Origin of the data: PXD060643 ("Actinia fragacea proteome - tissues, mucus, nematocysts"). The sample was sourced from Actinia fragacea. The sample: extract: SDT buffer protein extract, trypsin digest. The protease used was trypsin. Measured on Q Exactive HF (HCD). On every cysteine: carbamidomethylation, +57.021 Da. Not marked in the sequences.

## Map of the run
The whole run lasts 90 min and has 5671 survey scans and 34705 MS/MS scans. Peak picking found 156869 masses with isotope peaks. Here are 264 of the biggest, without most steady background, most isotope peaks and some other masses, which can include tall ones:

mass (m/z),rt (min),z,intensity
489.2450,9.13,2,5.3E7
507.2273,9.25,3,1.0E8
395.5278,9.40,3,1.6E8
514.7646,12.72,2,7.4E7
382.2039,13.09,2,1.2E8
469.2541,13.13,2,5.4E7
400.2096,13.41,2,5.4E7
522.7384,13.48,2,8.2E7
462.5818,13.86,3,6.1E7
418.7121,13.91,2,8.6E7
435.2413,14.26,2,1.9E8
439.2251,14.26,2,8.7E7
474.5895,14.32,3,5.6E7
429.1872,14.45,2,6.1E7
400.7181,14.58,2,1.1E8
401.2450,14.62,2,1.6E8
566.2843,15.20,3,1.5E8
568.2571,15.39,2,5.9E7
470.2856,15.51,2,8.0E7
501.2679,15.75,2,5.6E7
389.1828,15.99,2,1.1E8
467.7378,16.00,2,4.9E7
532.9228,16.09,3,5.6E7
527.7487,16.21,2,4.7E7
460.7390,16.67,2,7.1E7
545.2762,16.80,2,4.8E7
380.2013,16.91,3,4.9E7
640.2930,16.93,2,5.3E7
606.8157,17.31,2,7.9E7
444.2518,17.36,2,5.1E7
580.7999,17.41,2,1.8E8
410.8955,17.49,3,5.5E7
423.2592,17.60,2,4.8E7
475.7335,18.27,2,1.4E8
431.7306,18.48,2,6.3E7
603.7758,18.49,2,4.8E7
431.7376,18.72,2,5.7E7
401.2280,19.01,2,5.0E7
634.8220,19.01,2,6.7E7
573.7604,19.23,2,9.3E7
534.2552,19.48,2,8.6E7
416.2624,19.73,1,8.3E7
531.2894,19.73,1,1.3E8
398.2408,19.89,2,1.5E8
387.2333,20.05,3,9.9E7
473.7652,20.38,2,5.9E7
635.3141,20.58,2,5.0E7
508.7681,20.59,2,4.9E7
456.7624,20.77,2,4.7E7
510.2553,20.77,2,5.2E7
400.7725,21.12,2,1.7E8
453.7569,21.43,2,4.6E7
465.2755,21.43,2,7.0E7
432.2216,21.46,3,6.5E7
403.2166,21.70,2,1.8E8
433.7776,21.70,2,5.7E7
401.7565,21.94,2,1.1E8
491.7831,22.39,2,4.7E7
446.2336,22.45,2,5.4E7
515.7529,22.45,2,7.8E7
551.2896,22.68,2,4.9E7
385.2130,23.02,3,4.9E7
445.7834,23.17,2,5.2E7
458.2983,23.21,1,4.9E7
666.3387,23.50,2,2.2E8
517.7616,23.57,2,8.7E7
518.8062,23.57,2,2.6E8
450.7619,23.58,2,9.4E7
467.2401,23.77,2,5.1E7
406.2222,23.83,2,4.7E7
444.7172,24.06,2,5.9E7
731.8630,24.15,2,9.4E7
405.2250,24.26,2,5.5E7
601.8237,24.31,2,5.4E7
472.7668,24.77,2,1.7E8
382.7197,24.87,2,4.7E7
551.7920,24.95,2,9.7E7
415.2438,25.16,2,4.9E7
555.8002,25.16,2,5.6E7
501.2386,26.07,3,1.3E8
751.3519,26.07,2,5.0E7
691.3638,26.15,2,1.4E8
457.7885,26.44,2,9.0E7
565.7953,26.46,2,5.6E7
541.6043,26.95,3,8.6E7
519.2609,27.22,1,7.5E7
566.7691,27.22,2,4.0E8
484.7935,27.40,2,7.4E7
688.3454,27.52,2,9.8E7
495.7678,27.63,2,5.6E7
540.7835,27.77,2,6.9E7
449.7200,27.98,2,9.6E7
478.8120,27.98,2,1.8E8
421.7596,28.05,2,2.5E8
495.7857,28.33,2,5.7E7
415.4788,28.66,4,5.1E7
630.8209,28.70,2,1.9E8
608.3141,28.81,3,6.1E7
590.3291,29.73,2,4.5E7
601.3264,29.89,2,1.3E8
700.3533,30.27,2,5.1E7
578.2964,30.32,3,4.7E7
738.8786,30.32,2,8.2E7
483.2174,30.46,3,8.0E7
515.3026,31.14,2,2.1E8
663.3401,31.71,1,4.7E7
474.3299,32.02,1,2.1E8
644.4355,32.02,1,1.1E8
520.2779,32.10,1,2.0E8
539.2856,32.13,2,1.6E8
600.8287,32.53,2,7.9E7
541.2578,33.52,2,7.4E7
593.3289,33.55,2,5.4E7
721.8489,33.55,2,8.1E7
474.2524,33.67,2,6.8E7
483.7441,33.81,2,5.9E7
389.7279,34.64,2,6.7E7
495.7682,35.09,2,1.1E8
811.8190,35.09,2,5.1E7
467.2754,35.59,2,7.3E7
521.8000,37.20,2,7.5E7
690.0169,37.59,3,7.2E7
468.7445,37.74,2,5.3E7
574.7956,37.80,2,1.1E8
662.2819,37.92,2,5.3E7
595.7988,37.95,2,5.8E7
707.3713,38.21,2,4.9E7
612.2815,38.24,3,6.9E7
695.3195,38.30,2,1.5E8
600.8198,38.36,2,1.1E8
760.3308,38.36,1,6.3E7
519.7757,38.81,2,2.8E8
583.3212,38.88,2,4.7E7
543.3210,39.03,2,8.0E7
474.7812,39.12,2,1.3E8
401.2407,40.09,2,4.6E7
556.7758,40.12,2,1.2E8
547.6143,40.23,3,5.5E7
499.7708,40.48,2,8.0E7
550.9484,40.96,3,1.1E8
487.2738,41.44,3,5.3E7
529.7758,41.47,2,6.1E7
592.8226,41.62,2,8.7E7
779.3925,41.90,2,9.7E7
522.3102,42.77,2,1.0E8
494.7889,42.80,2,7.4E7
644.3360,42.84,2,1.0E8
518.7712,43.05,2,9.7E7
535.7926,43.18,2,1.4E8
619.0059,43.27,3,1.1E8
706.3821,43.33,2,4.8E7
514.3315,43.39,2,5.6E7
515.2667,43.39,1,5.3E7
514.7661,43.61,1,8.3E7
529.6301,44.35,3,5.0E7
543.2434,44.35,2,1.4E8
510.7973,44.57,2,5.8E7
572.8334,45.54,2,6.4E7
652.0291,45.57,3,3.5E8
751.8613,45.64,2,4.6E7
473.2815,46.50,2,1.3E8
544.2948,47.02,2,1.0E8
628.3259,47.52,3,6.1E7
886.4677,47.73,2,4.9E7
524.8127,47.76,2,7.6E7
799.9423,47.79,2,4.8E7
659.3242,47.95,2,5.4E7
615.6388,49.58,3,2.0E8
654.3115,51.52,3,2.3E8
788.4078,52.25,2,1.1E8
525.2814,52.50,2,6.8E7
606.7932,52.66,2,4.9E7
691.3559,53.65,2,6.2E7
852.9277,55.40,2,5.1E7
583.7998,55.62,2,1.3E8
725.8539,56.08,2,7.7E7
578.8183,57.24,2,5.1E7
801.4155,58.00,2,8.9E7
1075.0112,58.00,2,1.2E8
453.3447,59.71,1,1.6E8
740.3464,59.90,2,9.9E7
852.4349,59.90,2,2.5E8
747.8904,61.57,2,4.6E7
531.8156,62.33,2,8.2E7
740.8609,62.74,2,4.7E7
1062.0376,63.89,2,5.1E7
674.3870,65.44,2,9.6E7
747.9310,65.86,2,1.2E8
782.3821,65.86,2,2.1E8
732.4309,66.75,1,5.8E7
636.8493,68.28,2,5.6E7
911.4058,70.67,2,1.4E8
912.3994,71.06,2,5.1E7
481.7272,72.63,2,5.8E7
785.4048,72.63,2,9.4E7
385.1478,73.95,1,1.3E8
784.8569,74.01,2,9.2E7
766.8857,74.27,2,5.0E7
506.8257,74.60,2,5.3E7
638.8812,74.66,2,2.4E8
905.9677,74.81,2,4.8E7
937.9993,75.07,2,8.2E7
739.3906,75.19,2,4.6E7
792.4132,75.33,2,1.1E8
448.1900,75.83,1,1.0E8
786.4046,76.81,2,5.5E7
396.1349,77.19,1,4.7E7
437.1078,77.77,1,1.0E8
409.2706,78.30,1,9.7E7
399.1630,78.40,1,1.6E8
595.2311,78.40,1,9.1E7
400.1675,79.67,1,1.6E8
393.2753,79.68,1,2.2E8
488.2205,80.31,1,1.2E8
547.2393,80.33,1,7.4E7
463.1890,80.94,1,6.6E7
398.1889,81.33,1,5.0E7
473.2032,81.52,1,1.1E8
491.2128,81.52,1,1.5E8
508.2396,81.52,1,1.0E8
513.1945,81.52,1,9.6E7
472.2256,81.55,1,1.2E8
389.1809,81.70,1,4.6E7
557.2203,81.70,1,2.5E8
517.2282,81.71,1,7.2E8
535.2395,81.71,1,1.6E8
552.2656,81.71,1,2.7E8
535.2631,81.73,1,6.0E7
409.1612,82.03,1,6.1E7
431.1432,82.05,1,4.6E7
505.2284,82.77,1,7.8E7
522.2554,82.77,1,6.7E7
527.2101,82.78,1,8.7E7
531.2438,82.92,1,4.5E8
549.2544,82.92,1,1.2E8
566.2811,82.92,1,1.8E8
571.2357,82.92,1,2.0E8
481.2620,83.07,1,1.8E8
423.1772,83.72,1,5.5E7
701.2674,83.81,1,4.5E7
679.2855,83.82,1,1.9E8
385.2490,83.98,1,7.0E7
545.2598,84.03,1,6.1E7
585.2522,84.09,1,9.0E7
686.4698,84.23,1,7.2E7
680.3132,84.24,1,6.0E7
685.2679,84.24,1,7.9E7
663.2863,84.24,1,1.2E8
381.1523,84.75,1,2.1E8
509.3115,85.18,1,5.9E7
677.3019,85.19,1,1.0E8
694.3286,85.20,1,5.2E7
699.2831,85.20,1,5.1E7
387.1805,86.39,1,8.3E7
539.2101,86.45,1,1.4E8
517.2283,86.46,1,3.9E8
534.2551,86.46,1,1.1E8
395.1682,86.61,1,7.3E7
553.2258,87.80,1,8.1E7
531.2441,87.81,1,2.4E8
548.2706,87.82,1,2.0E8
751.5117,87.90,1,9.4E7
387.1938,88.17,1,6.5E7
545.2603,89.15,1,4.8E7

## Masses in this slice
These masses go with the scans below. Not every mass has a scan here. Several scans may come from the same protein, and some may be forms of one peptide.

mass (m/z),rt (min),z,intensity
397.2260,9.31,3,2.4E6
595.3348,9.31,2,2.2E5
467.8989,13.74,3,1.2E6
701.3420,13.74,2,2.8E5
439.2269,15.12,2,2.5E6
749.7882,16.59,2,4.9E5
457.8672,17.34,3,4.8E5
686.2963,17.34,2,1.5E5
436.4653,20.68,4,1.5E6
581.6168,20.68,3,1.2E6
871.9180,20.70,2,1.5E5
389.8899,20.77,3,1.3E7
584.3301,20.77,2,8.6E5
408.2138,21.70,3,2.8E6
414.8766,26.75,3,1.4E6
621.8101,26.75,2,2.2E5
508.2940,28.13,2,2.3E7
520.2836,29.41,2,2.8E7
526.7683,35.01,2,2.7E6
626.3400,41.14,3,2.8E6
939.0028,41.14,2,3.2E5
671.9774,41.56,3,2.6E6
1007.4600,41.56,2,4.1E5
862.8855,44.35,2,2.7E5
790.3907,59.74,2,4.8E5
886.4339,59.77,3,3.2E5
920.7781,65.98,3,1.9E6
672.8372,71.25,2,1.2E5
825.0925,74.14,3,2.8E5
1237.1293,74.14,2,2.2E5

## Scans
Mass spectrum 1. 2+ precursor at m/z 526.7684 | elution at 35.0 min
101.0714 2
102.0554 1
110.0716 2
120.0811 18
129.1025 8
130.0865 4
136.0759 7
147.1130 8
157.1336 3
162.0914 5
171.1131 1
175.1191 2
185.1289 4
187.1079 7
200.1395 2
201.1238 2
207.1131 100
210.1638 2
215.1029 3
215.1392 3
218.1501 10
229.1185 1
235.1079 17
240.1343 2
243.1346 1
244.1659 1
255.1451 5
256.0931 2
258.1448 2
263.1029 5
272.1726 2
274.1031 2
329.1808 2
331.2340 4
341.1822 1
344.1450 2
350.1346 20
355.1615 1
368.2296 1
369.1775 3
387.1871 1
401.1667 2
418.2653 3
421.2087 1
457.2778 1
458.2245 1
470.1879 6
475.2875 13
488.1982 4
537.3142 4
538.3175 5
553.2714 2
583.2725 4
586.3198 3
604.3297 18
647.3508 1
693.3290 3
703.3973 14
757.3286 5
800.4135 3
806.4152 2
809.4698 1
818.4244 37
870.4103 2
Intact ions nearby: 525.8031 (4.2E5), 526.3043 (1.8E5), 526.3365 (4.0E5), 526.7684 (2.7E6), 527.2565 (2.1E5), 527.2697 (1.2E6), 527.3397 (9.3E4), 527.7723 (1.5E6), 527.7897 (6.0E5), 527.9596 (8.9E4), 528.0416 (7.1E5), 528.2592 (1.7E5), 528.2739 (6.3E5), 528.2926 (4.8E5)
Potential peptides:
1) SFDVEGSIAK (near certain, 99%)
Protein: Transaldolase (LOC116300238, A0A6P8IA19, Actinia tenebrosa)
Labelled peaks: y1 147.1130, y2 218.1501, y3 331.2340, y4 418.2653, y5 475.2875, y6 604.3297, y7 703.3973, y8 818.4244, b2 235.1079, b3 350.1346, y1-H2O 129.1025, y1-NH3 130.0865, y2-H2O 200.1395, y2-NH3 201.1238, y5-H2O 457.2778, y6-H2O 586.3198, y8-H2O 800.4135, a2 207.1131, int. IA-CO 157.1336, int. IA 185.1289, int. DV-CO 187.1079, int. DV 215.1029, int. VE 229.1185, int. GSI-H2O 240.1343, int. EGS-H2O 256.0931, int. GSI 258.1448, int. FD 263.1029, int. EGS 274.1031, int. GSIA 329.1808, int. DVE 344.1450, int. EGSI 387.1871, int. DVEG 401.1667, imm. E 102.0554, imm. F 120.0811

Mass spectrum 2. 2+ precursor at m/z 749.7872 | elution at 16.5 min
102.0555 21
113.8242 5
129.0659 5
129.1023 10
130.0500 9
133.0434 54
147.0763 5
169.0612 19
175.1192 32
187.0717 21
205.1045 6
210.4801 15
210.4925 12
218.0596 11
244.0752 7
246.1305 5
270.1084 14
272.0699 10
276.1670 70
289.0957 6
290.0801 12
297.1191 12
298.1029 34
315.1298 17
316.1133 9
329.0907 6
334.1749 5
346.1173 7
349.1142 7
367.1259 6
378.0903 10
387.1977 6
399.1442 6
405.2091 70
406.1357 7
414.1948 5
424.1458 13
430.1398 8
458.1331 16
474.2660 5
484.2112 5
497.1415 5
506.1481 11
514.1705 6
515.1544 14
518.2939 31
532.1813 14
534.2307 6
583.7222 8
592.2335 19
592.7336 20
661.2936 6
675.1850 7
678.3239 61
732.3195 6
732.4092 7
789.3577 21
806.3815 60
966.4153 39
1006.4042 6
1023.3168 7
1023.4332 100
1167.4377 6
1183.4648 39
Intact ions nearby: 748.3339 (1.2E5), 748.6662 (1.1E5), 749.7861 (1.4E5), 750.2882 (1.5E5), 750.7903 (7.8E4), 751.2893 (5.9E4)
Potential peptides:
1) EGECGCQCIETR (very likely, 90%)
Protein: Uncharacterized protein LOC116306647 (LOC116306647, A0A6P8J529, Actinia tenebrosa)
Labelled peaks: y1 175.1192, y2 276.1670, y3 405.2091, y4 518.2939, y5 678.3239, y6 806.3815, y7 966.4153, y8 1023.4332, y9 1183.4648, y9^2 592.2335, b2 187.0717, b3 316.1133, y3-H2O 387.1977, y5-NH3 661.2936, y6-NH3 789.3577, y8-NH3 1006.4042, y9-NH3^2 583.7222, b2-H2O 169.0612, b3-H2O 298.1029, b4-H2O 458.1331, b5-H2O 515.1544, b6-H2O 675.1850, a1 102.0555, int. CG 218.0596, int. EC-H2O 272.0699, int. CQ 289.0957, int. EC 290.0801, int. GCQ 346.1173, int. CGC 378.0903, int. CGCQ 506.1481, imm. C(cam) 133.0434, y9^2+i 592.7336

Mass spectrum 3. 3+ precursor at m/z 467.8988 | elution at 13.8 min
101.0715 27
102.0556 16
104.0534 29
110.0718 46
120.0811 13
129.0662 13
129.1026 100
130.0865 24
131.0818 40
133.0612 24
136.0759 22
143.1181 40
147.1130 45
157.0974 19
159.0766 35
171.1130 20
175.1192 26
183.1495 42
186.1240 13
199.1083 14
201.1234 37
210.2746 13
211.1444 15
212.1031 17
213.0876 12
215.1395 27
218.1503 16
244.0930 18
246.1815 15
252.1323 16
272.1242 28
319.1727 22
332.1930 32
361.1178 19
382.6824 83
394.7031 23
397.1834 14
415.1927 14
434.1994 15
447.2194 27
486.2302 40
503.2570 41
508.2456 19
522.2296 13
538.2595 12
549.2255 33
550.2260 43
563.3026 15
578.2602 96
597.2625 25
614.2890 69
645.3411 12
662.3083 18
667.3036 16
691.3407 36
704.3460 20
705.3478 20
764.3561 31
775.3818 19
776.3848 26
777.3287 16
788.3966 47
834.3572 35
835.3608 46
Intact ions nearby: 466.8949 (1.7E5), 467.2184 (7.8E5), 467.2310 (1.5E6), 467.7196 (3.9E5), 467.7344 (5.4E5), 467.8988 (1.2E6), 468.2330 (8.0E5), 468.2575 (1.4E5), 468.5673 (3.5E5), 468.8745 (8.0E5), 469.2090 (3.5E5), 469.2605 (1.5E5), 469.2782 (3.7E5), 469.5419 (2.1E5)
Potential peptides:
1) GGGKDAQPLMDNAK (near certain, 99%)
Protein: Tubulin polymerization-promoting protein family member 2-like (LOC116298759, A0A6P8I5G1, Actinia tenebrosa)
Labelled peaks: y1 147.1130, y2 218.1503, y3 332.1930, y4 447.2194, y5 578.2602, y6 691.3407, y7 788.3966, y7^2 394.7031, b5 415.1927, b6 486.2302, b7 614.2890, y1-H2O 129.1026, y1-NH3 130.0865, y2-NH3 201.1234, b5-H2O 397.1834, b7-NH3 597.2625, int. MDN 361.1178, imm. Q 101.0715, imm. M 104.0534

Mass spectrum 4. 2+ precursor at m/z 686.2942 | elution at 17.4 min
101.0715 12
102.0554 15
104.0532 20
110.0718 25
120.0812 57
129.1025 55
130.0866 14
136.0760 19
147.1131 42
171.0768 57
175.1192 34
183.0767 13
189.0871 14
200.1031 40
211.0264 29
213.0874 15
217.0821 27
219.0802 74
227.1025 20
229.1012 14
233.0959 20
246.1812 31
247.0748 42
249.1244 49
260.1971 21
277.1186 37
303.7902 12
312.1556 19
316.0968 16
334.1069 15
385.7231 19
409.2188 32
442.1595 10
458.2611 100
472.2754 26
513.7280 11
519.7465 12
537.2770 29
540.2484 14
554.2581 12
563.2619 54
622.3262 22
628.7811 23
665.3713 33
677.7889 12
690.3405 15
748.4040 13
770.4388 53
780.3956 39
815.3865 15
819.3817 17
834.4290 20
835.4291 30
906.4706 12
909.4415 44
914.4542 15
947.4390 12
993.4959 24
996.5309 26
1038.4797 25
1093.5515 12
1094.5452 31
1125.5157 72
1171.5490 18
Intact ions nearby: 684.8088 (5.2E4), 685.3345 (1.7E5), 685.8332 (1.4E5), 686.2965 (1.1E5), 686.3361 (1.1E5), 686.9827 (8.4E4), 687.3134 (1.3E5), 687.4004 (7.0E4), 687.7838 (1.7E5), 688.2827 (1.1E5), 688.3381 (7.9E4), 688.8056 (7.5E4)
Potential peptides:
1) DMSEEDKQSFR (very likely, 90%)
Protein: Transcription factor A, mitochondrial-like (LOC116297038, A0A6P8I010, Actinia tenebrosa)
Labelled peaks: y1 175.1192, y3 409.2188, y4 537.2770, y5 665.3713, y6 780.3956, y7 909.4415, y8 1038.4797, y8^2 519.7465, y9 1125.5157, y9^2 563.2619, y10^2 628.7811, b2 247.0748, b3 334.1069, y9-H2O^2 554.2581, b3-H2O 316.0968, a2 219.0802, imm. Q 101.0715, imm. E 102.0554, imm. M 104.0532, imm. F 120.0812

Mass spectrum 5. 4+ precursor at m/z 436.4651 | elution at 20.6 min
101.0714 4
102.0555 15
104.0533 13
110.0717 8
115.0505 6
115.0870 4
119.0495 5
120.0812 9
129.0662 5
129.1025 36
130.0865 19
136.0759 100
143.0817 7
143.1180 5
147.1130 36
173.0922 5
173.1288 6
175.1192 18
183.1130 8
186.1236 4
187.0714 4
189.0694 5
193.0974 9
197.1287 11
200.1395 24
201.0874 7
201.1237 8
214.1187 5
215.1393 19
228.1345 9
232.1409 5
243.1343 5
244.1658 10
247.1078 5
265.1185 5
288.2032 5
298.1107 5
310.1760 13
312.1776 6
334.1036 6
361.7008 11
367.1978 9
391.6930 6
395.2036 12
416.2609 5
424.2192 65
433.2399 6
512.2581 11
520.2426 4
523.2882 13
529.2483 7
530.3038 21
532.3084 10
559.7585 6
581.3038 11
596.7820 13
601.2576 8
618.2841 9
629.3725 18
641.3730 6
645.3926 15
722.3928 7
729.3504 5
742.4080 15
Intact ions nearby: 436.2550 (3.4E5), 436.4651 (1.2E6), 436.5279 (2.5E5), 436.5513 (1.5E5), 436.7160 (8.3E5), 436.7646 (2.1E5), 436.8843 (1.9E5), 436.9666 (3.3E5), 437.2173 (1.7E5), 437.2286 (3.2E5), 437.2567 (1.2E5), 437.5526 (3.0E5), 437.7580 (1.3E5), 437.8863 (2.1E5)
Potential peptides:
1) VDRDDKAAEGYVGGYK (near certain, 99%)
Protein: Tubulin polymerization-promoting protein family member 2-like (LOC116298759, A0A6P8I5G1, Actinia tenebrosa)
Labelled peaks: y1 147.1130, y2 310.1760, y3 367.1978, y4 424.2192, y5 523.2882, b5 601.2576, b6 729.3504, b10^2 529.2483, y1-H2O 129.1025, y1-NH3 130.0865, b7-H2O^2 391.6930, b10-H2O^2 520.2426, int. VGG 214.1187, imm. E 102.0555, imm. Y 136.0759

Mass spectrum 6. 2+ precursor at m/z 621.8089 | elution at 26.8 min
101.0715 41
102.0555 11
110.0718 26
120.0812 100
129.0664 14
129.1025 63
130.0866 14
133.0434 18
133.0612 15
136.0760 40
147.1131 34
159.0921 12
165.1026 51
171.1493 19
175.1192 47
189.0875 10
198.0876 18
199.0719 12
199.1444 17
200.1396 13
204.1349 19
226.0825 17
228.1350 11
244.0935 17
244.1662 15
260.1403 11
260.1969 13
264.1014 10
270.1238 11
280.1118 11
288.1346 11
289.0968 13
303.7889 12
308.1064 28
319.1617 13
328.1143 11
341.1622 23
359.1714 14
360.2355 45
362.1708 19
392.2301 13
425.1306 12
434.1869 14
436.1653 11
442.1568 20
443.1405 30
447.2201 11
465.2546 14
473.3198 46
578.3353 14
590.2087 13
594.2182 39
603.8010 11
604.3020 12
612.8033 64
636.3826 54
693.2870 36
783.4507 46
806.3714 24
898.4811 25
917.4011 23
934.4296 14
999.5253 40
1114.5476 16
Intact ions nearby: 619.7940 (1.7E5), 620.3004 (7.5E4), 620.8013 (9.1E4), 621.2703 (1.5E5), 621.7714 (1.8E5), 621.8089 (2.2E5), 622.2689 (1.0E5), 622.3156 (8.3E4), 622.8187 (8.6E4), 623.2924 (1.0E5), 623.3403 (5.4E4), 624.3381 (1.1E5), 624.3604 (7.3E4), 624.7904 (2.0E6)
Potential peptides:
1) QDTDFYLGKR (near certain, 99%)
Protein: Large ribosomal subunit protein eL33 (LOC116289970, A0A6P8HJL8, Actinia tenebrosa)
Labelled peaks: y1 175.1192, y3 360.2355, y4 473.3198, y5 636.3826, y6 783.4507, y6^2 392.2301, y7 898.4811, y8 999.5253, y9 1114.5476, b2 244.0935, b2-H2O 226.0825, b3-NH3 328.1143, b4-H2O 442.1568, b4-NH3 443.1405, b5-NH3 590.2087, a1 101.0715, precursor-H2O^2 612.8033, imm. F 120.0812, imm. Y 136.0760
Probable second peptide in the scan: FCQIVCDDGK, 2+, precursor 621.27. Ions: y1 147.1131, y2 204.1349, b2 308.1064, y3 319.1617, y4 434.1869, b3 436.1653, y5 594.2182, y6 693.2870, y7 806.3714, y8 934.4296

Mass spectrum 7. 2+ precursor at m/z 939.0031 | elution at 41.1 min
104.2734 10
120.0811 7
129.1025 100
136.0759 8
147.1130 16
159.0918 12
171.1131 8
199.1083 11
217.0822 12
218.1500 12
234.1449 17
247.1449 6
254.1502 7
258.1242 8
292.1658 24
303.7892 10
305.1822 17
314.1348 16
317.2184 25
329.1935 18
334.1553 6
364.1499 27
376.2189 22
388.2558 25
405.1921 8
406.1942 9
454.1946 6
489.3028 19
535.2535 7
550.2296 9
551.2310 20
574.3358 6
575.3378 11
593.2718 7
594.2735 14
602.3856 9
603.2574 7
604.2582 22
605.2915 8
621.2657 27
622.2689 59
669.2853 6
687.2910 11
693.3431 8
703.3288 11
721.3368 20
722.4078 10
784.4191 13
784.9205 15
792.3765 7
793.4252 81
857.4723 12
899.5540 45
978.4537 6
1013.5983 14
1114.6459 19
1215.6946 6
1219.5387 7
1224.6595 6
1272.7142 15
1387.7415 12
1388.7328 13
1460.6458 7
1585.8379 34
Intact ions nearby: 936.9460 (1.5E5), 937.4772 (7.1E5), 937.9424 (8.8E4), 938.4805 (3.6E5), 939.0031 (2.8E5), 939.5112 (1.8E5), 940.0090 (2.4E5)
Potential peptides:
1) YKPTDGTTNPSLILAASK (near certain, 99%)
Protein: Transaldolase (LOC116300238, A0A6P8IA19, Actinia tenebrosa)
Labelled peaks: y1 147.1130, y2 234.1449, y3 305.1822, y4 376.2189, y5 489.3028, y6 602.3856, y9 899.5540, y10 1013.5983, y11 1114.6459, y12 1215.6946, y13 1272.7142, y14 1387.7415, y16 1585.8379, y16^2 793.4252, y17^2 857.4723, b2 292.1658, b5 605.2915, b9 978.4537, y1-H2O 129.1025, y16-H2O^2 784.4191, int. PT-CO 171.1131, int. PT 199.1083, int. TD 217.0822, int. PTD 314.1348, imm. Y 136.0759, y16-H2O^2+i 784.9205, y14+i 1388.7328

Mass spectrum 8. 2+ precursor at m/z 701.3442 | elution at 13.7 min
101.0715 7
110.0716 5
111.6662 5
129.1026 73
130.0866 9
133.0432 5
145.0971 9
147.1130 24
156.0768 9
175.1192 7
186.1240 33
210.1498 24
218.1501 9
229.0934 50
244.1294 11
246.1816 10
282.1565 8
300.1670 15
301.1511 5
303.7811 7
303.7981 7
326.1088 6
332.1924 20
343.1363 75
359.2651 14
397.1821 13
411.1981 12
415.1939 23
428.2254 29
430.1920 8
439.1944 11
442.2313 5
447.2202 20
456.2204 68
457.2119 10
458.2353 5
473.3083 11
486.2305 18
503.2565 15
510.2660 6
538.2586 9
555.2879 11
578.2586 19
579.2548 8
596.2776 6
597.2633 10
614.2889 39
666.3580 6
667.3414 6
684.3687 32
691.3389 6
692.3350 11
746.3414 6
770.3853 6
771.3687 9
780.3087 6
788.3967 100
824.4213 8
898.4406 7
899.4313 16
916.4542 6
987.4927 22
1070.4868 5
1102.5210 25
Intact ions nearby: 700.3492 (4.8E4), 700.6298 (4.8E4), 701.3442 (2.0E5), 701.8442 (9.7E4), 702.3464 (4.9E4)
The same neutral mass as scan 3, at another charge and at about the same time. The peaks in common include scan 3's b7, y1, y2, y3, y4, y5, y6 and y7.
Potential peptides:
1) GGGKDAQPLMDNAK (near certain, 99%)
Protein: Tubulin polymerization-promoting protein family member 2-like (LOC116298759, A0A6P8I5G1, Actinia tenebrosa)
Labelled peaks: y1 147.1130, y2 218.1501, y3 332.1924, y4 447.2202, y5 578.2586, y6 691.3389, y7 788.3967, y8 916.4542, y9 987.4927, y10 1102.5210, b4 300.1670, b5 415.1939, b6 486.2305, b7 614.2889, b9 824.4213, b11 1070.4868, y1-H2O 129.1026, y1-NH3 130.0866, y4-NH3 430.1920, y7-H2O 770.3853, y7-NH3 771.3687, y8-H2O 898.4406, y8-NH3 899.4313, b4-H2O 282.1565, b5-H2O 397.1821, b7-H2O 596.2776, b7-NH3 597.2633, a6 458.2353, precursor-H2O^2 692.3350, int. GK 186.1240, int. KD 244.1294, int. GKD 301.1511, int. PLMD 457.2119, imm. Q 101.0715

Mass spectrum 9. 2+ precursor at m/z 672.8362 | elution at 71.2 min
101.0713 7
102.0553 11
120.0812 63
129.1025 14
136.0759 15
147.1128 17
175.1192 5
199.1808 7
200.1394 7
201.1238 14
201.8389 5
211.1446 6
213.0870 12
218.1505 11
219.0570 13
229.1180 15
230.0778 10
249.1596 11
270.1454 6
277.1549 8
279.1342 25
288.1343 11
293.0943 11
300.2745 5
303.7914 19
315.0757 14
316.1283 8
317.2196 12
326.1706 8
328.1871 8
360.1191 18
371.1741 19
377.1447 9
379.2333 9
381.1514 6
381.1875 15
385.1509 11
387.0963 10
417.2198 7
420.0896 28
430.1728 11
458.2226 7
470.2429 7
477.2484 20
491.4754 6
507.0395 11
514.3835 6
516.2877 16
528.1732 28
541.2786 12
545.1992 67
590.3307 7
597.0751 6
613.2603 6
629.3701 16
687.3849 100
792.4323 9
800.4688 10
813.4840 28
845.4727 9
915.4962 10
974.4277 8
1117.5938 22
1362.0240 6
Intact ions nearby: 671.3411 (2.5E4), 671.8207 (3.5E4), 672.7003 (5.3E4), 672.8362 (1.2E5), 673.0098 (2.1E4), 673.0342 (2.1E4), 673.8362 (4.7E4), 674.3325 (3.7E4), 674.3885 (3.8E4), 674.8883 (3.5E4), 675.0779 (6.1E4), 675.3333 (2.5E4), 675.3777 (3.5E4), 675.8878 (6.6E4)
Potential peptides:
1) [Gln->pyro-Glu]-QGFNDLPICVAK (near certain, 99%)
Protein: C-1-tetrahydrofolate synthase, cytoplasmic (LOC116289095, A0A6P8HH08, Actinia tenebrosa)
Labelled peaks: y1 147.1128, y2 218.1505, y3 317.2196, y4 477.2484, y5 590.3307, y6 687.3849, y7 800.4688, y8 915.4962, b3 316.1283, b4 430.1728, b5 545.1992, y1-H2O 129.1025, y2-H2O 200.1394, y2-NH3 201.1238, b5-NH3 528.1732, a3 288.1343, int. LP 211.1446, int. DL 229.1180, int. ND 230.0778, int. DLP 326.1706, int. PIC 371.1741, int. FND 377.1447, int. PICV 470.2429, int. PICVA 541.2786, imm. Q 101.0713, imm. F 120.0812

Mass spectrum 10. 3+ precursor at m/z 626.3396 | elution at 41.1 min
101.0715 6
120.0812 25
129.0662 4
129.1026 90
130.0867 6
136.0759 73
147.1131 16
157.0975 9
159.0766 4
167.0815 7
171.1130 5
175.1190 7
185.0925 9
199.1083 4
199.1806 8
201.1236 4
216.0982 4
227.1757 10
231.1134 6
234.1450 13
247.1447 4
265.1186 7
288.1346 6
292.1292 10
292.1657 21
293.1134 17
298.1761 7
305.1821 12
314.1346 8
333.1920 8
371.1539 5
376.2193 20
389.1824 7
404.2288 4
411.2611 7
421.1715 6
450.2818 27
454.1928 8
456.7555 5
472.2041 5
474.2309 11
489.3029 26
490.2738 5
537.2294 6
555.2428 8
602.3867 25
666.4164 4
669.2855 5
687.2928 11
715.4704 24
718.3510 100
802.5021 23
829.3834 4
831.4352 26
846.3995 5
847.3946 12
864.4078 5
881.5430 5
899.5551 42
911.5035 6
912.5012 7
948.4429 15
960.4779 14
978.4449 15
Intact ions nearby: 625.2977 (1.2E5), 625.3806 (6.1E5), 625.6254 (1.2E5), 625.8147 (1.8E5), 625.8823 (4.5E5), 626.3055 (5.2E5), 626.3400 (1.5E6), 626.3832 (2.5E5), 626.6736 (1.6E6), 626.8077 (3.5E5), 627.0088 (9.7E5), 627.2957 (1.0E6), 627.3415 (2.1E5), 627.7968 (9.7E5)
Same neutral mass as scan 7, in a different charge state and at about the same time. The peaks in common include scan 7's b9, y1, y2, y3, y4, y5, y6 and y9.
Potential peptides:
1) YKPTDGTTNPSLILAASK (near certain, 99%)
Protein: Transaldolase (LOC116300238, A0A6P8IA19, Actinia tenebrosa)
Labelled peaks: y1 147.1131, y2 234.1450, y3 305.1821, y4 376.2193, y5 489.3029, y6 602.3867, y7 715.4704, y8 802.5021, y9 899.5551, y9^2 450.2818, b2 292.1657, b8 864.4078, b9 978.4449, y1-H2O 129.1026, y1-NH3 130.0867, y9-H2O 881.5430, b8-H2O 846.3995, int. PS-CO 157.0975, int. GT 159.0766, int. PS-H2O 167.0815, int. PT-CO 171.1130, int. PS 185.0925, int. PT 199.1083, int. LI-CO 199.1806, int. SL 201.1236, int. TN 216.0982, int. LI 227.1757, int. PSL 298.1761, int. PTD 314.1346, int. PTDG 371.1539, int. PSLI 411.2611, int. PTDGT 472.2041, imm. Y 136.0759
Probable second peptide in the scan: GAYELGQEAWK, 2+, precursor 626.31. Ions: b2 129.0662, b3 292.1292, y2 333.1920, y3 404.2288, b4 421.1715, y6 718.3510, y7 831.4352, y8 960.4779

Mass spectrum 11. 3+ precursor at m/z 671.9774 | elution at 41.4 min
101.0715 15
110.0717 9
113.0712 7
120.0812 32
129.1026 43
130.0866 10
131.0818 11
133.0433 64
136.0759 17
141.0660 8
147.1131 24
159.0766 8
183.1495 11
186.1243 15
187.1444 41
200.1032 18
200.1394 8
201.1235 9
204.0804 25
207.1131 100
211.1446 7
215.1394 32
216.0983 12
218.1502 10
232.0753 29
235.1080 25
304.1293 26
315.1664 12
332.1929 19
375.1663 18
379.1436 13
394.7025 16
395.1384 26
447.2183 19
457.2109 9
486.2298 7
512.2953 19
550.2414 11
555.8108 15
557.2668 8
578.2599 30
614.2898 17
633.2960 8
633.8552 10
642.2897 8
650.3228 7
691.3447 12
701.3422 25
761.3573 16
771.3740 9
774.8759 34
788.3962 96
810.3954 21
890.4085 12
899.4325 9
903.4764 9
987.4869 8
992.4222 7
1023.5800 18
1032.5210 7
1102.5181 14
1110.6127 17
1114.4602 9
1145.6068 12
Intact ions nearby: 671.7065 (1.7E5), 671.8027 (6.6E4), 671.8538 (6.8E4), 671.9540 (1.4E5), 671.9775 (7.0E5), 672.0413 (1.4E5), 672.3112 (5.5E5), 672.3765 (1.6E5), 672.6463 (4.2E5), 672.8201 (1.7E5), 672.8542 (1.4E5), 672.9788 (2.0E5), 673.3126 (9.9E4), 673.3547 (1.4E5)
Against scan 3, the neutral mass is about 612.24 Da heavier. Recurring here: that scan's y1, y2, y3, y4, y5, y6, y7 and y7^2.
Potential peptides:
1) SFCAFGGGKDAQPLMDNAK (near certain, 99%)
Protein: Tubulin polymerization-promoting protein family member 2-like (LOC116298759, A0A6P8I5G1, Actinia tenebrosa)
Labelled peaks: y1 147.1131, y2 218.1502, y3 332.1929, y4 447.2183, y5 578.2599, y6 691.3447, y7 788.3962, y7^2 394.7025, y9 987.4869, y10 1102.5181, y14^2 701.3422, y15^2 774.8759, y16^2 810.3954, y17^2 890.4085, b2 235.1080, b3 395.1384, y1-H2O 129.1026, y1-NH3 130.0866, y2-H2O 200.1394, y2-NH3 201.1235, y3-NH3 315.1664, y7-NH3 771.3740, y8-NH3 899.4325, a2 207.1131, int. PL-CO 183.1495, int. GK 186.1243, int. AQ 200.1032, int. CA-CO 204.0804, int. PL 211.1446, int. CA 232.0753, int. FCA 379.1436, int. PLMD 457.2109, int. PLMDNA 642.2897, imm. Q 101.0715, imm. F 120.0812, imm. C(cam) 133.0433

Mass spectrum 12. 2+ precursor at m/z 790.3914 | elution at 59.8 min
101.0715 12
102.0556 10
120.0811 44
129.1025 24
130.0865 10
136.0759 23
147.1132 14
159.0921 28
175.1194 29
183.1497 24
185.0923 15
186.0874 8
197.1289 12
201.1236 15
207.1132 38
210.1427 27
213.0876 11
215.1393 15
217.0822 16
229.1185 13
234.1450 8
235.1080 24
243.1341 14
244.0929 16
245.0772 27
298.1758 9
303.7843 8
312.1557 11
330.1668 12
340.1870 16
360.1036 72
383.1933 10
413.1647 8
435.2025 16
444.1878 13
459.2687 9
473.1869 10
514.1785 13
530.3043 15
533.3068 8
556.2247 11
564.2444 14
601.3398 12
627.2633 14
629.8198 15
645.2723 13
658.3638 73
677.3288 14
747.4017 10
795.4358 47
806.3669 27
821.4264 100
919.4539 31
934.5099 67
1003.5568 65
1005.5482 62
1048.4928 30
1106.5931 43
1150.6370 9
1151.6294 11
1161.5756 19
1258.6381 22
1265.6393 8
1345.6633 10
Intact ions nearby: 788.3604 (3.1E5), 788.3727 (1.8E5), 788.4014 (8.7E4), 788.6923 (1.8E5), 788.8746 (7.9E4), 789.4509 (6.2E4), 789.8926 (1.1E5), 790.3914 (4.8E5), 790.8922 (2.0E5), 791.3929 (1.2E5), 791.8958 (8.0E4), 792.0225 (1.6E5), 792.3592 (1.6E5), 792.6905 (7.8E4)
Potential peptides:
1) SFSPLELEIECQK (near certain, 99%)
Protein: Uncharacterized protein LOC116306647 (LOC116306647, A0A6P8J529, Actinia tenebrosa)
Labelled peaks: y1 147.1132, y3 435.2025, y4 564.2444, y5 677.3288, y6 806.3669, y7 919.4539, y8 1048.4928, y9 1161.5756, y10 1258.6381, y10^2 629.8198, y11 1345.6633, b2 235.1080, y1-H2O 129.1025, y1-NH3 130.0865, a2 207.1132, int. SPL 298.1758, int. PLE 340.1870, imm. Q 101.0715, imm. E 102.0556, imm. F 120.0811
Probable second peptide in the scan: DEDLTALYGAAQGVR, 2+, precursor 789.89. Ions: y1 175.1194, b2 245.0772, b3 360.1036, y4 459.2687, b4 473.1869, y5 530.3043, y6 601.3398, b6 645.2723, y7 658.3638, y8 821.4264, y9 934.5099, y10 1005.5482, y11 1106.5931

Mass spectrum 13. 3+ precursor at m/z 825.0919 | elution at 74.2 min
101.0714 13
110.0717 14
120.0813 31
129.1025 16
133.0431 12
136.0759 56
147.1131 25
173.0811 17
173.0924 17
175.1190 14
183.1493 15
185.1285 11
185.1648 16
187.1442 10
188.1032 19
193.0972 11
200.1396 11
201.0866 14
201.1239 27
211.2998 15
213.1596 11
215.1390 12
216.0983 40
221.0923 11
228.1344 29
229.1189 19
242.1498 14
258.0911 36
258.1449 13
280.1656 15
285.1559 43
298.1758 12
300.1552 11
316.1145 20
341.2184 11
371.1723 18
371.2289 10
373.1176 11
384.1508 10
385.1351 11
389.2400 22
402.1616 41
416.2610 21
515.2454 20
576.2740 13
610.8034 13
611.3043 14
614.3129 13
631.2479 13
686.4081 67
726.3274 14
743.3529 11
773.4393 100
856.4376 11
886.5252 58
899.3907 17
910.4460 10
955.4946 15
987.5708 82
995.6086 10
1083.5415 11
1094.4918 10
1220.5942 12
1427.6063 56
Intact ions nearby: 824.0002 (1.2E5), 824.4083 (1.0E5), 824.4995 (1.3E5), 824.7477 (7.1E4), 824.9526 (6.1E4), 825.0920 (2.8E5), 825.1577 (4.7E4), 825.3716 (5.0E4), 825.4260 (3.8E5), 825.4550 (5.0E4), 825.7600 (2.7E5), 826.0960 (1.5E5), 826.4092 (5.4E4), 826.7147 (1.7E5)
Potential peptides:
1) NTGEIVELAGCDNLTISPSLLEK (near certain, 99%)
Protein: Transaldolase (LOC116300238, A0A6P8IA19, Actinia tenebrosa)
Labelled peaks: y1 147.1131, y3 389.2400, y6 686.4081, y7 773.4393, y8 886.5252, y9 987.5708, b2 216.0983, b4 402.1616, b5 515.2454, b6 614.3129, b7 743.3529, b8 856.4376, y1-H2O 129.1025, y2-H2O 258.1449, y3-H2O 371.2289, b4-H2O 384.1508, b4-NH3 385.1351, b7-NH3 726.3274, b9-NH3 910.4460, a2 188.1032, int. LA 185.1285, int. IV-CO 185.1648, int. LT-CO 187.1442, int. NL-CO 200.1396, int. IS 201.1239, int. IV 213.1596, int. LT 215.1390, int. NL 228.1344, int. VE 229.1189, int. LAG 242.1498, int. ISP-H2O 280.1656, int. ISP 298.1758, int. GEI 300.1552, imm. C(cam) 133.0431

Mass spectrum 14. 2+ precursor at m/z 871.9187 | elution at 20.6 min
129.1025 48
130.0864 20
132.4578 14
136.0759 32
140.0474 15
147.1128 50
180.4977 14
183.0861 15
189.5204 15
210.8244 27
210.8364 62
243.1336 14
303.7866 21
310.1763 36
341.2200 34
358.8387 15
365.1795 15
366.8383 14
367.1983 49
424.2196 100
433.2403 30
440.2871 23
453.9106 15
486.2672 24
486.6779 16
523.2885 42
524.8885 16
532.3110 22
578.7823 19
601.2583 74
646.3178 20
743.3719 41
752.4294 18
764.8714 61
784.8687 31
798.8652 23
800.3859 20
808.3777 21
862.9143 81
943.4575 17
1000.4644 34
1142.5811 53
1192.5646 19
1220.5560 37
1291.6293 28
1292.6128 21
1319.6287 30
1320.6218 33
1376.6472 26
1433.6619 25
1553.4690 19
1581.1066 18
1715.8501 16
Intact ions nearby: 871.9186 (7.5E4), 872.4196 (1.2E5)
Same neutral mass as scan 5, at another charge and at about the same time. Recurring here: scan 5's b5, y1, y2, y3, y4 and y5.
Potential peptides:
1) VDRDDKAAEGYVGGYK (very likely, 90%)
Protein: Tubulin polymerization-promoting protein family member 2-like (LOC116298759, A0A6P8I5G1, Actinia tenebrosa)
Labelled peaks: y1 147.1128, y2 310.1763, y3 367.1983, y4 424.2196, y5 523.2885, y7 743.3719, y9 943.4575, y11 1142.5811, y14^2 764.8714, b5 601.2583, b7 800.3859, b9 1000.4644, b11 1220.5560, b12 1319.6287, b13 1376.6472, b14 1433.6619, b15^2 798.8652, y1-H2O 129.1025, y1-NH3 130.0864, a11 1192.5646, a12 1291.6293, precursor-H2O^2 862.9143, imm. Y 136.0759, b12+i 1320.6218

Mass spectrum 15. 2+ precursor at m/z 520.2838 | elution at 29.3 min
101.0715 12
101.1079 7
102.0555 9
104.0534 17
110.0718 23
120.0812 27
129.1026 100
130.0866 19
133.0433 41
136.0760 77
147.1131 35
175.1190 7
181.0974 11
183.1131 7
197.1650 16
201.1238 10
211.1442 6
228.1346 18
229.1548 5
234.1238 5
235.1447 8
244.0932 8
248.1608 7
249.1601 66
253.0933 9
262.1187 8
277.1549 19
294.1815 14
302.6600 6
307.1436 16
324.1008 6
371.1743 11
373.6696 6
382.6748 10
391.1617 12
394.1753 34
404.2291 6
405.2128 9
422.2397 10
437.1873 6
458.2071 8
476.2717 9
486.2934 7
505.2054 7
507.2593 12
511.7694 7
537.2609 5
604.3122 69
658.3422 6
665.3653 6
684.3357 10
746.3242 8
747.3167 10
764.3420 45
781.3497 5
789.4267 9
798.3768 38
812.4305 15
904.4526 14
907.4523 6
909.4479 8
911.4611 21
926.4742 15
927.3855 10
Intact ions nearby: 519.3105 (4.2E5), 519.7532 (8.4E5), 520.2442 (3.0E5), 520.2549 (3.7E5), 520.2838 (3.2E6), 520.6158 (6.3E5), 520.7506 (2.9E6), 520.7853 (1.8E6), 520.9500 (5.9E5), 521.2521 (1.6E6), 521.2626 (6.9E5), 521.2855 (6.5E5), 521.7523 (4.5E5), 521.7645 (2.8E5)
Potential peptides:
1) KINFDQFK (near certain, 99%)
Protein: Tubulin polymerization-promoting protein family member 2-like (LOC116298759, A0A6P8I5G1, Actinia tenebrosa)
Labelled peaks: y1 147.1131, y2 294.1815, y3 422.2397, y5 684.3357, y6 798.3768, y7 911.4611, y1-H2O 129.1026, y1-NH3 130.0866, y2-NH3 277.1549, y3-H2O 404.2291, y3-NH3 405.2128, y6-NH3 781.3497, a1 101.1079, precursor-NH3^2 511.7694, int. FDQ 391.1617, int. NFDQ 505.2054, imm. Q 101.0715, imm. F 120.0812

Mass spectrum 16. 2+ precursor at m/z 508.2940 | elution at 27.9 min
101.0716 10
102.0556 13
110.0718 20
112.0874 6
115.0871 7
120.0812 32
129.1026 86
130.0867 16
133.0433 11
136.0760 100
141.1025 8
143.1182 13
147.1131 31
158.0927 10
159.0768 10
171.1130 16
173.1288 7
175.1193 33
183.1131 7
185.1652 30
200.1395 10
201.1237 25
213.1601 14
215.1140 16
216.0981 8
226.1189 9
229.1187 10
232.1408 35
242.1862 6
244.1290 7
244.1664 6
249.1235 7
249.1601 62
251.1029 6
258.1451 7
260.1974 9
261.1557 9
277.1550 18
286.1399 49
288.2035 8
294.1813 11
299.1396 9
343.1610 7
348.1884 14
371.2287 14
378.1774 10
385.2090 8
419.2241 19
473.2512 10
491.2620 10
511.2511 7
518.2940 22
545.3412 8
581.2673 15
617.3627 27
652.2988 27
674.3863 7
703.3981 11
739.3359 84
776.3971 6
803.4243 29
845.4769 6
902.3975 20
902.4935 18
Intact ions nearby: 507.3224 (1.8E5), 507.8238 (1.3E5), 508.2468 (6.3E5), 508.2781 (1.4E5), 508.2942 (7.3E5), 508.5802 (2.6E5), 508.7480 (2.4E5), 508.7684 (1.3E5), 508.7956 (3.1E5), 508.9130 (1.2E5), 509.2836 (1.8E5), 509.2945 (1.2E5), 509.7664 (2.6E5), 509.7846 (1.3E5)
Potential peptides:
1) LGDIVVASNK (near certain, 99%)
Protein: C-1-tetrahydrofolate synthase, cytoplasmic (LOC116289095, A0A6P8HH08, Actinia tenebrosa)
Labelled peaks: y1 147.1131, y2 261.1557, y3 348.1884, y4 419.2241, y5 518.2940, y6 617.3627, y8 845.4769, y9 902.4935, b2 171.1130, b3 286.1399, y1-H2O 129.1026, y1-NH3 130.0867, y2-NH3 244.1290, a2 143.1182, a3 258.1451, int. GDIV 385.2090

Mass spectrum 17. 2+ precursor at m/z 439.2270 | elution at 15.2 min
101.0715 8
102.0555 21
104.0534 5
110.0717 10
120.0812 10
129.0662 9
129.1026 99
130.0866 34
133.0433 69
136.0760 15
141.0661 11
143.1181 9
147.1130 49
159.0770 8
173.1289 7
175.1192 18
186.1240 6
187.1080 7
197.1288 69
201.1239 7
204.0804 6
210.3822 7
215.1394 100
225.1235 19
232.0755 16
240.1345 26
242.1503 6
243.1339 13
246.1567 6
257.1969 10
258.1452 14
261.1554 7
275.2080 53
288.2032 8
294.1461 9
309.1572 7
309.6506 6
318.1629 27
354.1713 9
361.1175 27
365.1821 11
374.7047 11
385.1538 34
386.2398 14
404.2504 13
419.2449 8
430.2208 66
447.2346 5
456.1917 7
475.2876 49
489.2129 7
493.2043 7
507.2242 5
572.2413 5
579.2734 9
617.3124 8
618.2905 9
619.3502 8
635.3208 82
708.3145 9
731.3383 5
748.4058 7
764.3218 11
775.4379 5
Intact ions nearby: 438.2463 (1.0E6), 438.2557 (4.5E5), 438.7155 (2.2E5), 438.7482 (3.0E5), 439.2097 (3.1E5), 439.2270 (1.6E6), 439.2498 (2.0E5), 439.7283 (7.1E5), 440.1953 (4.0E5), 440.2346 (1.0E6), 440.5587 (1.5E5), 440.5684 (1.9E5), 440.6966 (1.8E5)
Potential peptides:
1) ELCAEKK (near certain, 99%)
Protein: Tubulin polymerization-promoting protein family member 2-like (LOC116298759, A0A6P8I5G1, Actinia tenebrosa)
Labelled peaks: y1 147.1130, y2 275.2080, y3 404.2504, y4 475.2876, y5 635.3208, y5^2 318.1629, y6 748.4058, y6^2 374.7047, b2 243.1339, b6 731.3383, y1-H2O 129.1026, y1-NH3 130.0866, y2-H2O 257.1969, y3-H2O 386.2398, y5-H2O 617.3124, y5-NH3 618.2905, y5-H2O^2 309.1572, y5-NH3^2 309.6506, b2-H2O 225.1235, b3-H2O 385.1538, b4-H2O 456.1917, a1 102.0555, a2 215.1394, precursor-H2O^2 430.2208, int. CA-CO 204.0804, int. CA 232.0755, int. EK-H2O 240.1345, int. EK 258.1452, int. CAE 361.1175, int. CAEK 489.2129, imm. C(cam) 133.0433

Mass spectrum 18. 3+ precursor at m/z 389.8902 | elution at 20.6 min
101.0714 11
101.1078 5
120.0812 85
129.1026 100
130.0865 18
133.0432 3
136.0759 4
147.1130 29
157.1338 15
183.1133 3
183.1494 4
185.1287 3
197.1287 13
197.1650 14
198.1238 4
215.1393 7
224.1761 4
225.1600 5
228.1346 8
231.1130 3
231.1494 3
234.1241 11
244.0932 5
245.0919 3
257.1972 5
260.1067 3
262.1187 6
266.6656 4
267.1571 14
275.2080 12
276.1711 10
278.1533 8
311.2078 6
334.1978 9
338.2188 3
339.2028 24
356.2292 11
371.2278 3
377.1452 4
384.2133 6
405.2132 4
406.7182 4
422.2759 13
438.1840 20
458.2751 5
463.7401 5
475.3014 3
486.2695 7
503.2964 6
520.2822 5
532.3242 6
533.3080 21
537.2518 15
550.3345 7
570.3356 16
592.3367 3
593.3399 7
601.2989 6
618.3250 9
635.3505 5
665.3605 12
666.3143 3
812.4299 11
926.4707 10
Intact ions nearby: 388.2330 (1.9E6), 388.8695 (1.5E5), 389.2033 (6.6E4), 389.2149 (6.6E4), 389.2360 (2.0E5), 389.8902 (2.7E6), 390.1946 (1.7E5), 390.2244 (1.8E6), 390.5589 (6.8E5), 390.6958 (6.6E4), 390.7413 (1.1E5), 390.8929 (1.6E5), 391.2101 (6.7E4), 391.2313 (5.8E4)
Compared with scan 15, this peptide measures about 128.10 Da heavier. The peaks in common include scan 15's y1. Shifted by that mass: that scan's y2 to 422.2759 (y3 here), y3 to 550.3345 (y4 here), y5 to 812.4299 (y6 here), y6 to 926.4707 (y7 here).
Potential peptides:
1) KINFDQFKK (near certain, 99%)
Protein: Tubulin polymerization-promoting protein family member 2-like (LOC116298759, A0A6P8I5G1, Actinia tenebrosa)
Labelled peaks: y1 147.1130, y2 275.2080, y3 422.2759, y4 550.3345, y5 665.3605, y6 812.4299, y6^2 406.7182, y7 926.4707, y7^2 463.7401, y8^2 520.2822, b3 356.2292, b4 503.2964, b5 618.3250, y1-H2O 129.1026, y1-NH3 130.0865, y2-H2O 257.1972, y4-H2O 532.3242, y4-NH3 533.3080, y4-NH3^2 267.1571, b2-H2O 224.1761, b2-NH3 225.1600, b3-H2O 338.2188, b3-NH3 339.2028, b4-NH3 486.2695, b5-NH3 601.2989, a1 101.1078, a4 475.3014, precursor-NH3^3 384.2133, int. IN 228.1346, int. NF-CO 234.1241, int. DQ 244.0932, int. NF 262.1187, int. FK 276.1711, int. NFD 377.1452, imm. Q 101.0714, imm. F 120.0812

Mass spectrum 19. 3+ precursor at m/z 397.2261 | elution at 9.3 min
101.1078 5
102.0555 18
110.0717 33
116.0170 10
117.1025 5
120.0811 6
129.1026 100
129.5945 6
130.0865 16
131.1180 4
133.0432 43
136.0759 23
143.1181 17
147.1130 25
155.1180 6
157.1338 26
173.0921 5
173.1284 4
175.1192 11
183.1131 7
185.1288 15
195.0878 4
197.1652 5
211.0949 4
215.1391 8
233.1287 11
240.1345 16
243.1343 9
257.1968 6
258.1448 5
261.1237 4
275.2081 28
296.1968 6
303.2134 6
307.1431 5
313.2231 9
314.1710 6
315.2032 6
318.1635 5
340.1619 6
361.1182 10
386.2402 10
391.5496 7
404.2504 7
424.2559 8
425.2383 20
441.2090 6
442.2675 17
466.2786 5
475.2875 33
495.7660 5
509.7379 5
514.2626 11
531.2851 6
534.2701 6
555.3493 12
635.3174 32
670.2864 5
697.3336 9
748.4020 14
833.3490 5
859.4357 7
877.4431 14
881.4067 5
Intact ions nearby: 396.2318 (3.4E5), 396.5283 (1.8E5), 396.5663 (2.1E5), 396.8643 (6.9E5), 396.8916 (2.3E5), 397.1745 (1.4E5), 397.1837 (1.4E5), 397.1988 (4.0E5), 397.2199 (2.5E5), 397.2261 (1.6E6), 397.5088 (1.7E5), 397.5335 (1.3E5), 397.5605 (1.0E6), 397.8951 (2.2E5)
Against scan 17, the neutral mass is about 312.22 Da heavier. The peaks in common include that scan's y1, y2, y3, y4, y5, y5^2 and y6. Shifted by that mass: that scan's b2 to 555.3493 (b5 here).
Potential peptides:
1) KALELCAEKK (near certain, 99%)
Protein: Tubulin polymerization-promoting protein family member 2-like (LOC116298759, A0A6P8I5G1, Actinia tenebrosa)
Labelled peaks: y1 147.1130, y2 275.2081, y3 404.2504, y4 475.2875, y5 635.3174, y5^2 318.1635, y6 748.4020, y7 877.4431, y8^2 495.7660, y9^2 531.2851, b3 313.2231, b4 442.2675, b5 555.3493, y1-H2O 129.1026, y1-NH3 130.0865, y2-H2O 257.1968, y2-NH3^2 129.5945, y3-H2O 386.2402, y7-H2O 859.4357, b2-NH3 183.1131, b3-NH3 296.1968, b4-H2O 424.2559, b4-NH3 425.2383, a1 101.1078, precursor-NH3^3 391.5496, int. ALE 314.1710, int. CAE 361.1182, imm. E 102.0555, imm. C(cam) 133.0432

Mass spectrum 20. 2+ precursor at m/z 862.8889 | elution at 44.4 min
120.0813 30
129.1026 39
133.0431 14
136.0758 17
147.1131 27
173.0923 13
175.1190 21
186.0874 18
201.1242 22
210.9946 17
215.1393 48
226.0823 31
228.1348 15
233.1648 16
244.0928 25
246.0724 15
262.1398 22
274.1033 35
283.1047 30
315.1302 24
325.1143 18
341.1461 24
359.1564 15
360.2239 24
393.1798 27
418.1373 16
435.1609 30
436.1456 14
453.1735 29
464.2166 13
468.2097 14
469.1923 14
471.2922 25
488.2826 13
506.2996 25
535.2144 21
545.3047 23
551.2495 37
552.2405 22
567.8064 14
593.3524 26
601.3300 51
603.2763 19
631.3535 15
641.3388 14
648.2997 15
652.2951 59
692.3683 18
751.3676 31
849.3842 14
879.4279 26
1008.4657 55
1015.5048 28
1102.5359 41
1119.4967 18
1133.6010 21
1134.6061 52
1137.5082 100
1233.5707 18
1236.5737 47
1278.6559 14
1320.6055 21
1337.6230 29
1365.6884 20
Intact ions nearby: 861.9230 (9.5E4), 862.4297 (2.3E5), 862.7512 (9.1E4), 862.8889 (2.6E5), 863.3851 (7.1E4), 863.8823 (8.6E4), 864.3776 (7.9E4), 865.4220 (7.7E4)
Potential peptides:
1) ENGSTVEEQVTAAM[Oxidation]DK (near certain, 99%)
Protein: Transaldolase (LOC116300238, A0A6P8IA19, Actinia tenebrosa)
Labelled peaks: y1 147.1131, y2 262.1398, y5 551.2495, y6 652.2951, y7 751.3676, y8 879.4279, y9 1008.4657, y10 1137.5082, y11 1236.5737, y12 1337.6230, b2 244.0928, y1-H2O 129.1026, y10-H2O 1119.4967, y12-NH3 1320.6055, b2-H2O 226.0823, b3-H2O 283.1047

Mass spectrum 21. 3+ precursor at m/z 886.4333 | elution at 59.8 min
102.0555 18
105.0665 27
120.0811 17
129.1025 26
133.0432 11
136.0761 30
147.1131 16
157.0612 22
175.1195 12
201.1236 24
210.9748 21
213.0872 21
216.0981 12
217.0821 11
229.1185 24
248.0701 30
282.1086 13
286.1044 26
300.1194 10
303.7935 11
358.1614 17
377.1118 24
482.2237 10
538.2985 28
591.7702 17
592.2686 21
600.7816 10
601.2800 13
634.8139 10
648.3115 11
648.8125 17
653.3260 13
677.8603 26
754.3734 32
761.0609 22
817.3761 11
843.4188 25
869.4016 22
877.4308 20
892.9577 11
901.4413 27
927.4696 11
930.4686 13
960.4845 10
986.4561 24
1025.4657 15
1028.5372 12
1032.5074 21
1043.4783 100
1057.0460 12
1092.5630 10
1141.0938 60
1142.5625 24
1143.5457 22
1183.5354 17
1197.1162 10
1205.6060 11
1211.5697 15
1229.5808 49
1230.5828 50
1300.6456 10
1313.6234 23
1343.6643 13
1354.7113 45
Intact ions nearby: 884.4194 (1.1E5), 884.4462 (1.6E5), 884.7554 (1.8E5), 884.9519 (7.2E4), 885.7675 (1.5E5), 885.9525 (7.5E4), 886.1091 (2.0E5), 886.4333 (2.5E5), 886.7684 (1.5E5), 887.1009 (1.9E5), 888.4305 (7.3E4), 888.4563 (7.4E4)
Potential peptides:
1) GTNTGKVENPDSLISVGTMTDSLYR via the M+2 peak (very likely, 85%)
Protein: Stress response protein nst1-like (LOC116306919, A0A6P8J0C4, Actinia tenebrosa)
Labelled peaks: y1 175.1195, y4 538.2985, y5 653.3260, y6 754.3734, y8 986.4561, y9 1043.4783, y10 1142.5625, y11 1229.5808, b9 901.4413, b12^2 600.7816, b13 1313.6234, y9-H2O 1025.4657, y11-H2O 1211.5697, b12-NH3 1183.5354, b12-H2O^2 591.7702, b12-NH3^2 592.2686, b13-H2O^2 648.3115, b13-NH3^2 648.8125, b18-NH3^2 877.4308, int. PDS-H2O 282.1086, int. PDS 300.1194, imm. E 102.0555, imm. Y 136.0761, b12^2+i 601.2800, y11+i 1230.5828

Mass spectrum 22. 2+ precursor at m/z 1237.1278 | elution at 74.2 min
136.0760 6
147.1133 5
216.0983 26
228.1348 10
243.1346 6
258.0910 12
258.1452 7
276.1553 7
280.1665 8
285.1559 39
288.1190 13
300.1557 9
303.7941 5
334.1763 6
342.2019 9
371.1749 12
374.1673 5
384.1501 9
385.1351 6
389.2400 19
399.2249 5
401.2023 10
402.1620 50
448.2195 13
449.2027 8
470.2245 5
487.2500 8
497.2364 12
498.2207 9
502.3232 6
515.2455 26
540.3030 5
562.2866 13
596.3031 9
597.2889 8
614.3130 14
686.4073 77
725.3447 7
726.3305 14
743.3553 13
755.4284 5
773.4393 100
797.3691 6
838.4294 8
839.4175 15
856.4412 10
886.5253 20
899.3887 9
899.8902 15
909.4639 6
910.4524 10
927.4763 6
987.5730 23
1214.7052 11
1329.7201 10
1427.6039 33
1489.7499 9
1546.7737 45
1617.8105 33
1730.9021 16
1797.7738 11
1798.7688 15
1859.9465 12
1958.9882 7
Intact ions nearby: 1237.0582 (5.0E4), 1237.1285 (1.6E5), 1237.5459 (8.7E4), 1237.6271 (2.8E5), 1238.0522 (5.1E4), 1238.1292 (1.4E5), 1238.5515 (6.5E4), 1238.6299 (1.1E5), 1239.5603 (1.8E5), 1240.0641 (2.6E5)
The same neutral mass as scan 13, in a different charge state and at about the same time. Recurring here: scan 13's b7, b8, y1, y3, y6, y7, y8 and y9.
Potential peptides:
1) NTGEIVELAGCDNLTISPSLLEK (near certain, 99%)
Protein: Transaldolase (LOC116300238, A0A6P8IA19, Actinia tenebrosa)
Labelled peaks: y1 147.1133, y2 276.1553, y3 389.2400, y4 502.3232, y6 686.4073, y7 773.4393, y8 886.5253, y9 987.5730, y11 1214.7052, y12 1329.7201, y13 1489.7499, y14 1546.7737, y15 1617.8105, y16 1730.9021, y17 1859.9465, y18 1958.9882, b2 216.0983, b4 402.1620, b5 515.2455, b6 614.3130, b7 743.3553, b8 856.4412, b9 927.4763, y2-H2O 258.1452, y7-H2O 755.4284, b4-H2O 384.1501, b4-NH3 385.1351, b5-H2O 497.2364, b5-NH3 498.2207, b6-H2O 596.3031, b6-NH3 597.2889, b7-H2O 725.3447, b7-NH3 726.3305, b8-H2O 838.4294, b8-NH3 839.4175, b9-H2O 909.4639, b9-NH3 910.4524, a4 374.1673, a5 487.2500, int. NL 228.1348, int. EI 243.1346, int. TGE 288.1190, int. GEI 300.1557, int. EIV 342.2019, int. GEIV 399.2249, int. TGEI 401.2023, int. PSLLE 540.3030

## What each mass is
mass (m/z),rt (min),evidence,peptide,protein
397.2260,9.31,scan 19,KALELCAEKK,Tubulin polymerization-promoting protein family member 2-like (A0A6P8I5G1)
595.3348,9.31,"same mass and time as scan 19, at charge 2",KALELCAEKK,Tubulin polymerization-promoting protein family member 2-like (A0A6P8I5G1)
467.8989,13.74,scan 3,GGGKDAQPLMDNAK,Tubulin polymerization-promoting protein family member 2-like (A0A6P8I5G1)
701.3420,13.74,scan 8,GGGKDAQPLMDNAK,Tubulin polymerization-promoting protein family member 2-like (A0A6P8I5G1)
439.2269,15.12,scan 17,ELCAEKK,Tubulin polymerization-promoting protein family member 2-like (A0A6P8I5G1)
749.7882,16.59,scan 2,EGECGCQCIETR,Uncharacterized protein LOC116306647 (A0A6P8J529)
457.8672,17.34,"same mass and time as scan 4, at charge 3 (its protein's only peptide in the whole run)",DMSEEDKQSFR,"Transcription factor A, mitochondrial-like (A0A6P8I010) (rests on one peptide)"
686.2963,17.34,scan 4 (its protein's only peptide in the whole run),DMSEEDKQSFR,"Transcription factor A, mitochondrial-like (A0A6P8I010) (rests on one peptide)"
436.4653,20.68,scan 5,VDRDDKAAEGYVGGYK,Tubulin polymerization-promoting protein family member 2-like (A0A6P8I5G1)
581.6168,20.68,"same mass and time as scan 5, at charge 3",VDRDDKAAEGYVGGYK,Tubulin polymerization-promoting protein family member 2-like (A0A6P8I5G1)
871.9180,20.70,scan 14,VDRDDKAAEGYVGGYK,Tubulin polymerization-promoting protein family member 2-like (A0A6P8I5G1)
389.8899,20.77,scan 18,KINFDQFKK,Tubulin polymerization-promoting protein family member 2-like (A0A6P8I5G1)
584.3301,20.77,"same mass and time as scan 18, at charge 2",KINFDQFKK,Tubulin polymerization-promoting protein family member 2-like (A0A6P8I5G1)
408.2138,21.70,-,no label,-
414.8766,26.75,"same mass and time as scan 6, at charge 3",QDTDFYLGKR,Large ribosomal subunit protein eL33 (A0A6P8HJL8)
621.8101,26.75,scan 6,QDTDFYLGKR,Large ribosomal subunit protein eL33 (A0A6P8HJL8)
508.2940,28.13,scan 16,LGDIVVASNK,"C-1-tetrahydrofolate synthase, cytoplasmic (A0A6P8HH08)"
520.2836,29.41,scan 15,KINFDQFK,Tubulin polymerization-promoting protein family member 2-like (A0A6P8I5G1)
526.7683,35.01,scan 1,SFDVEGSIAK,Transaldolase (A0A6P8IA19)
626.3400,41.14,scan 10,YKPTDGTTNPSLILAASK,Transaldolase (A0A6P8IA19)
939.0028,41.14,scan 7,YKPTDGTTNPSLILAASK,Transaldolase (A0A6P8IA19)
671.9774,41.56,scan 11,SFCAFGGGKDAQPLMDNAK,Tubulin polymerization-promoting protein family member 2-like (A0A6P8I5G1)
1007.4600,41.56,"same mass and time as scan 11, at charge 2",SFCAFGGGKDAQPLMDNAK,Tubulin polymerization-promoting protein family member 2-like (A0A6P8I5G1)
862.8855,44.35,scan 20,ENGSTVEEQVTAAM[Oxidation]DK,Transaldolase (A0A6P8IA19)
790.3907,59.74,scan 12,SFSPLELEIECQK,Uncharacterized protein LOC116306647 (A0A6P8J529)
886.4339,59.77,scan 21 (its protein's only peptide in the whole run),GTNTGKVENPDSLISVGTMTDSLYR via the M+2 peak,Stress response protein nst1-like (A0A6P8J0C4) (rests on one peptide)
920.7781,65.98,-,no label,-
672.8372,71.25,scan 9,[Gln->pyro-Glu]-QGFNDLPICVAK,"C-1-tetrahydrofolate synthase, cytoplasmic (A0A6P8HH08)"
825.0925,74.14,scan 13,NTGEIVELAGCDNLTISPSLLEK,Transaldolase (A0A6P8IA19)
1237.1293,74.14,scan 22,NTGEIVELAGCDNLTISPSLLEK,Transaldolase (A0A6P8IA19)

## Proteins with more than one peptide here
- Scans 1, 7, 10, 13, 20 and 22: 4 peptides of Transaldolase (LOC116300238, A0A6P8IA19, Actinia tenebrosa). These scans cover residues 27-44, 61-76, 102-111 and 229-251 of its 322 residues.
- Scans 2 and 12: 2 peptides of Uncharacterized protein LOC116306647 (LOC116306647, A0A6P8J529, Actinia tenebrosa). These scans cover residues 38-49 and 67-79 of its 1156 residues.
- Scans 3, 5, 8, 11, 14, 15, 17, 18 and 19: 7 peptides of Tubulin polymerization-promoting protein family member 2-like (LOC116298759, A0A6P8I5G1, Actinia tenebrosa). These scans cover residues 12-30, 66-83 and 147-162 of its 171 residues.
- Scans 9 and 16: 2 peptides of C-1-tetrahydrofolate synthase, cytoplasmic (LOC116289095, A0A6P8HH08, Actinia tenebrosa). These scans cover residues 587-596 and 856-867 of its 936 residues.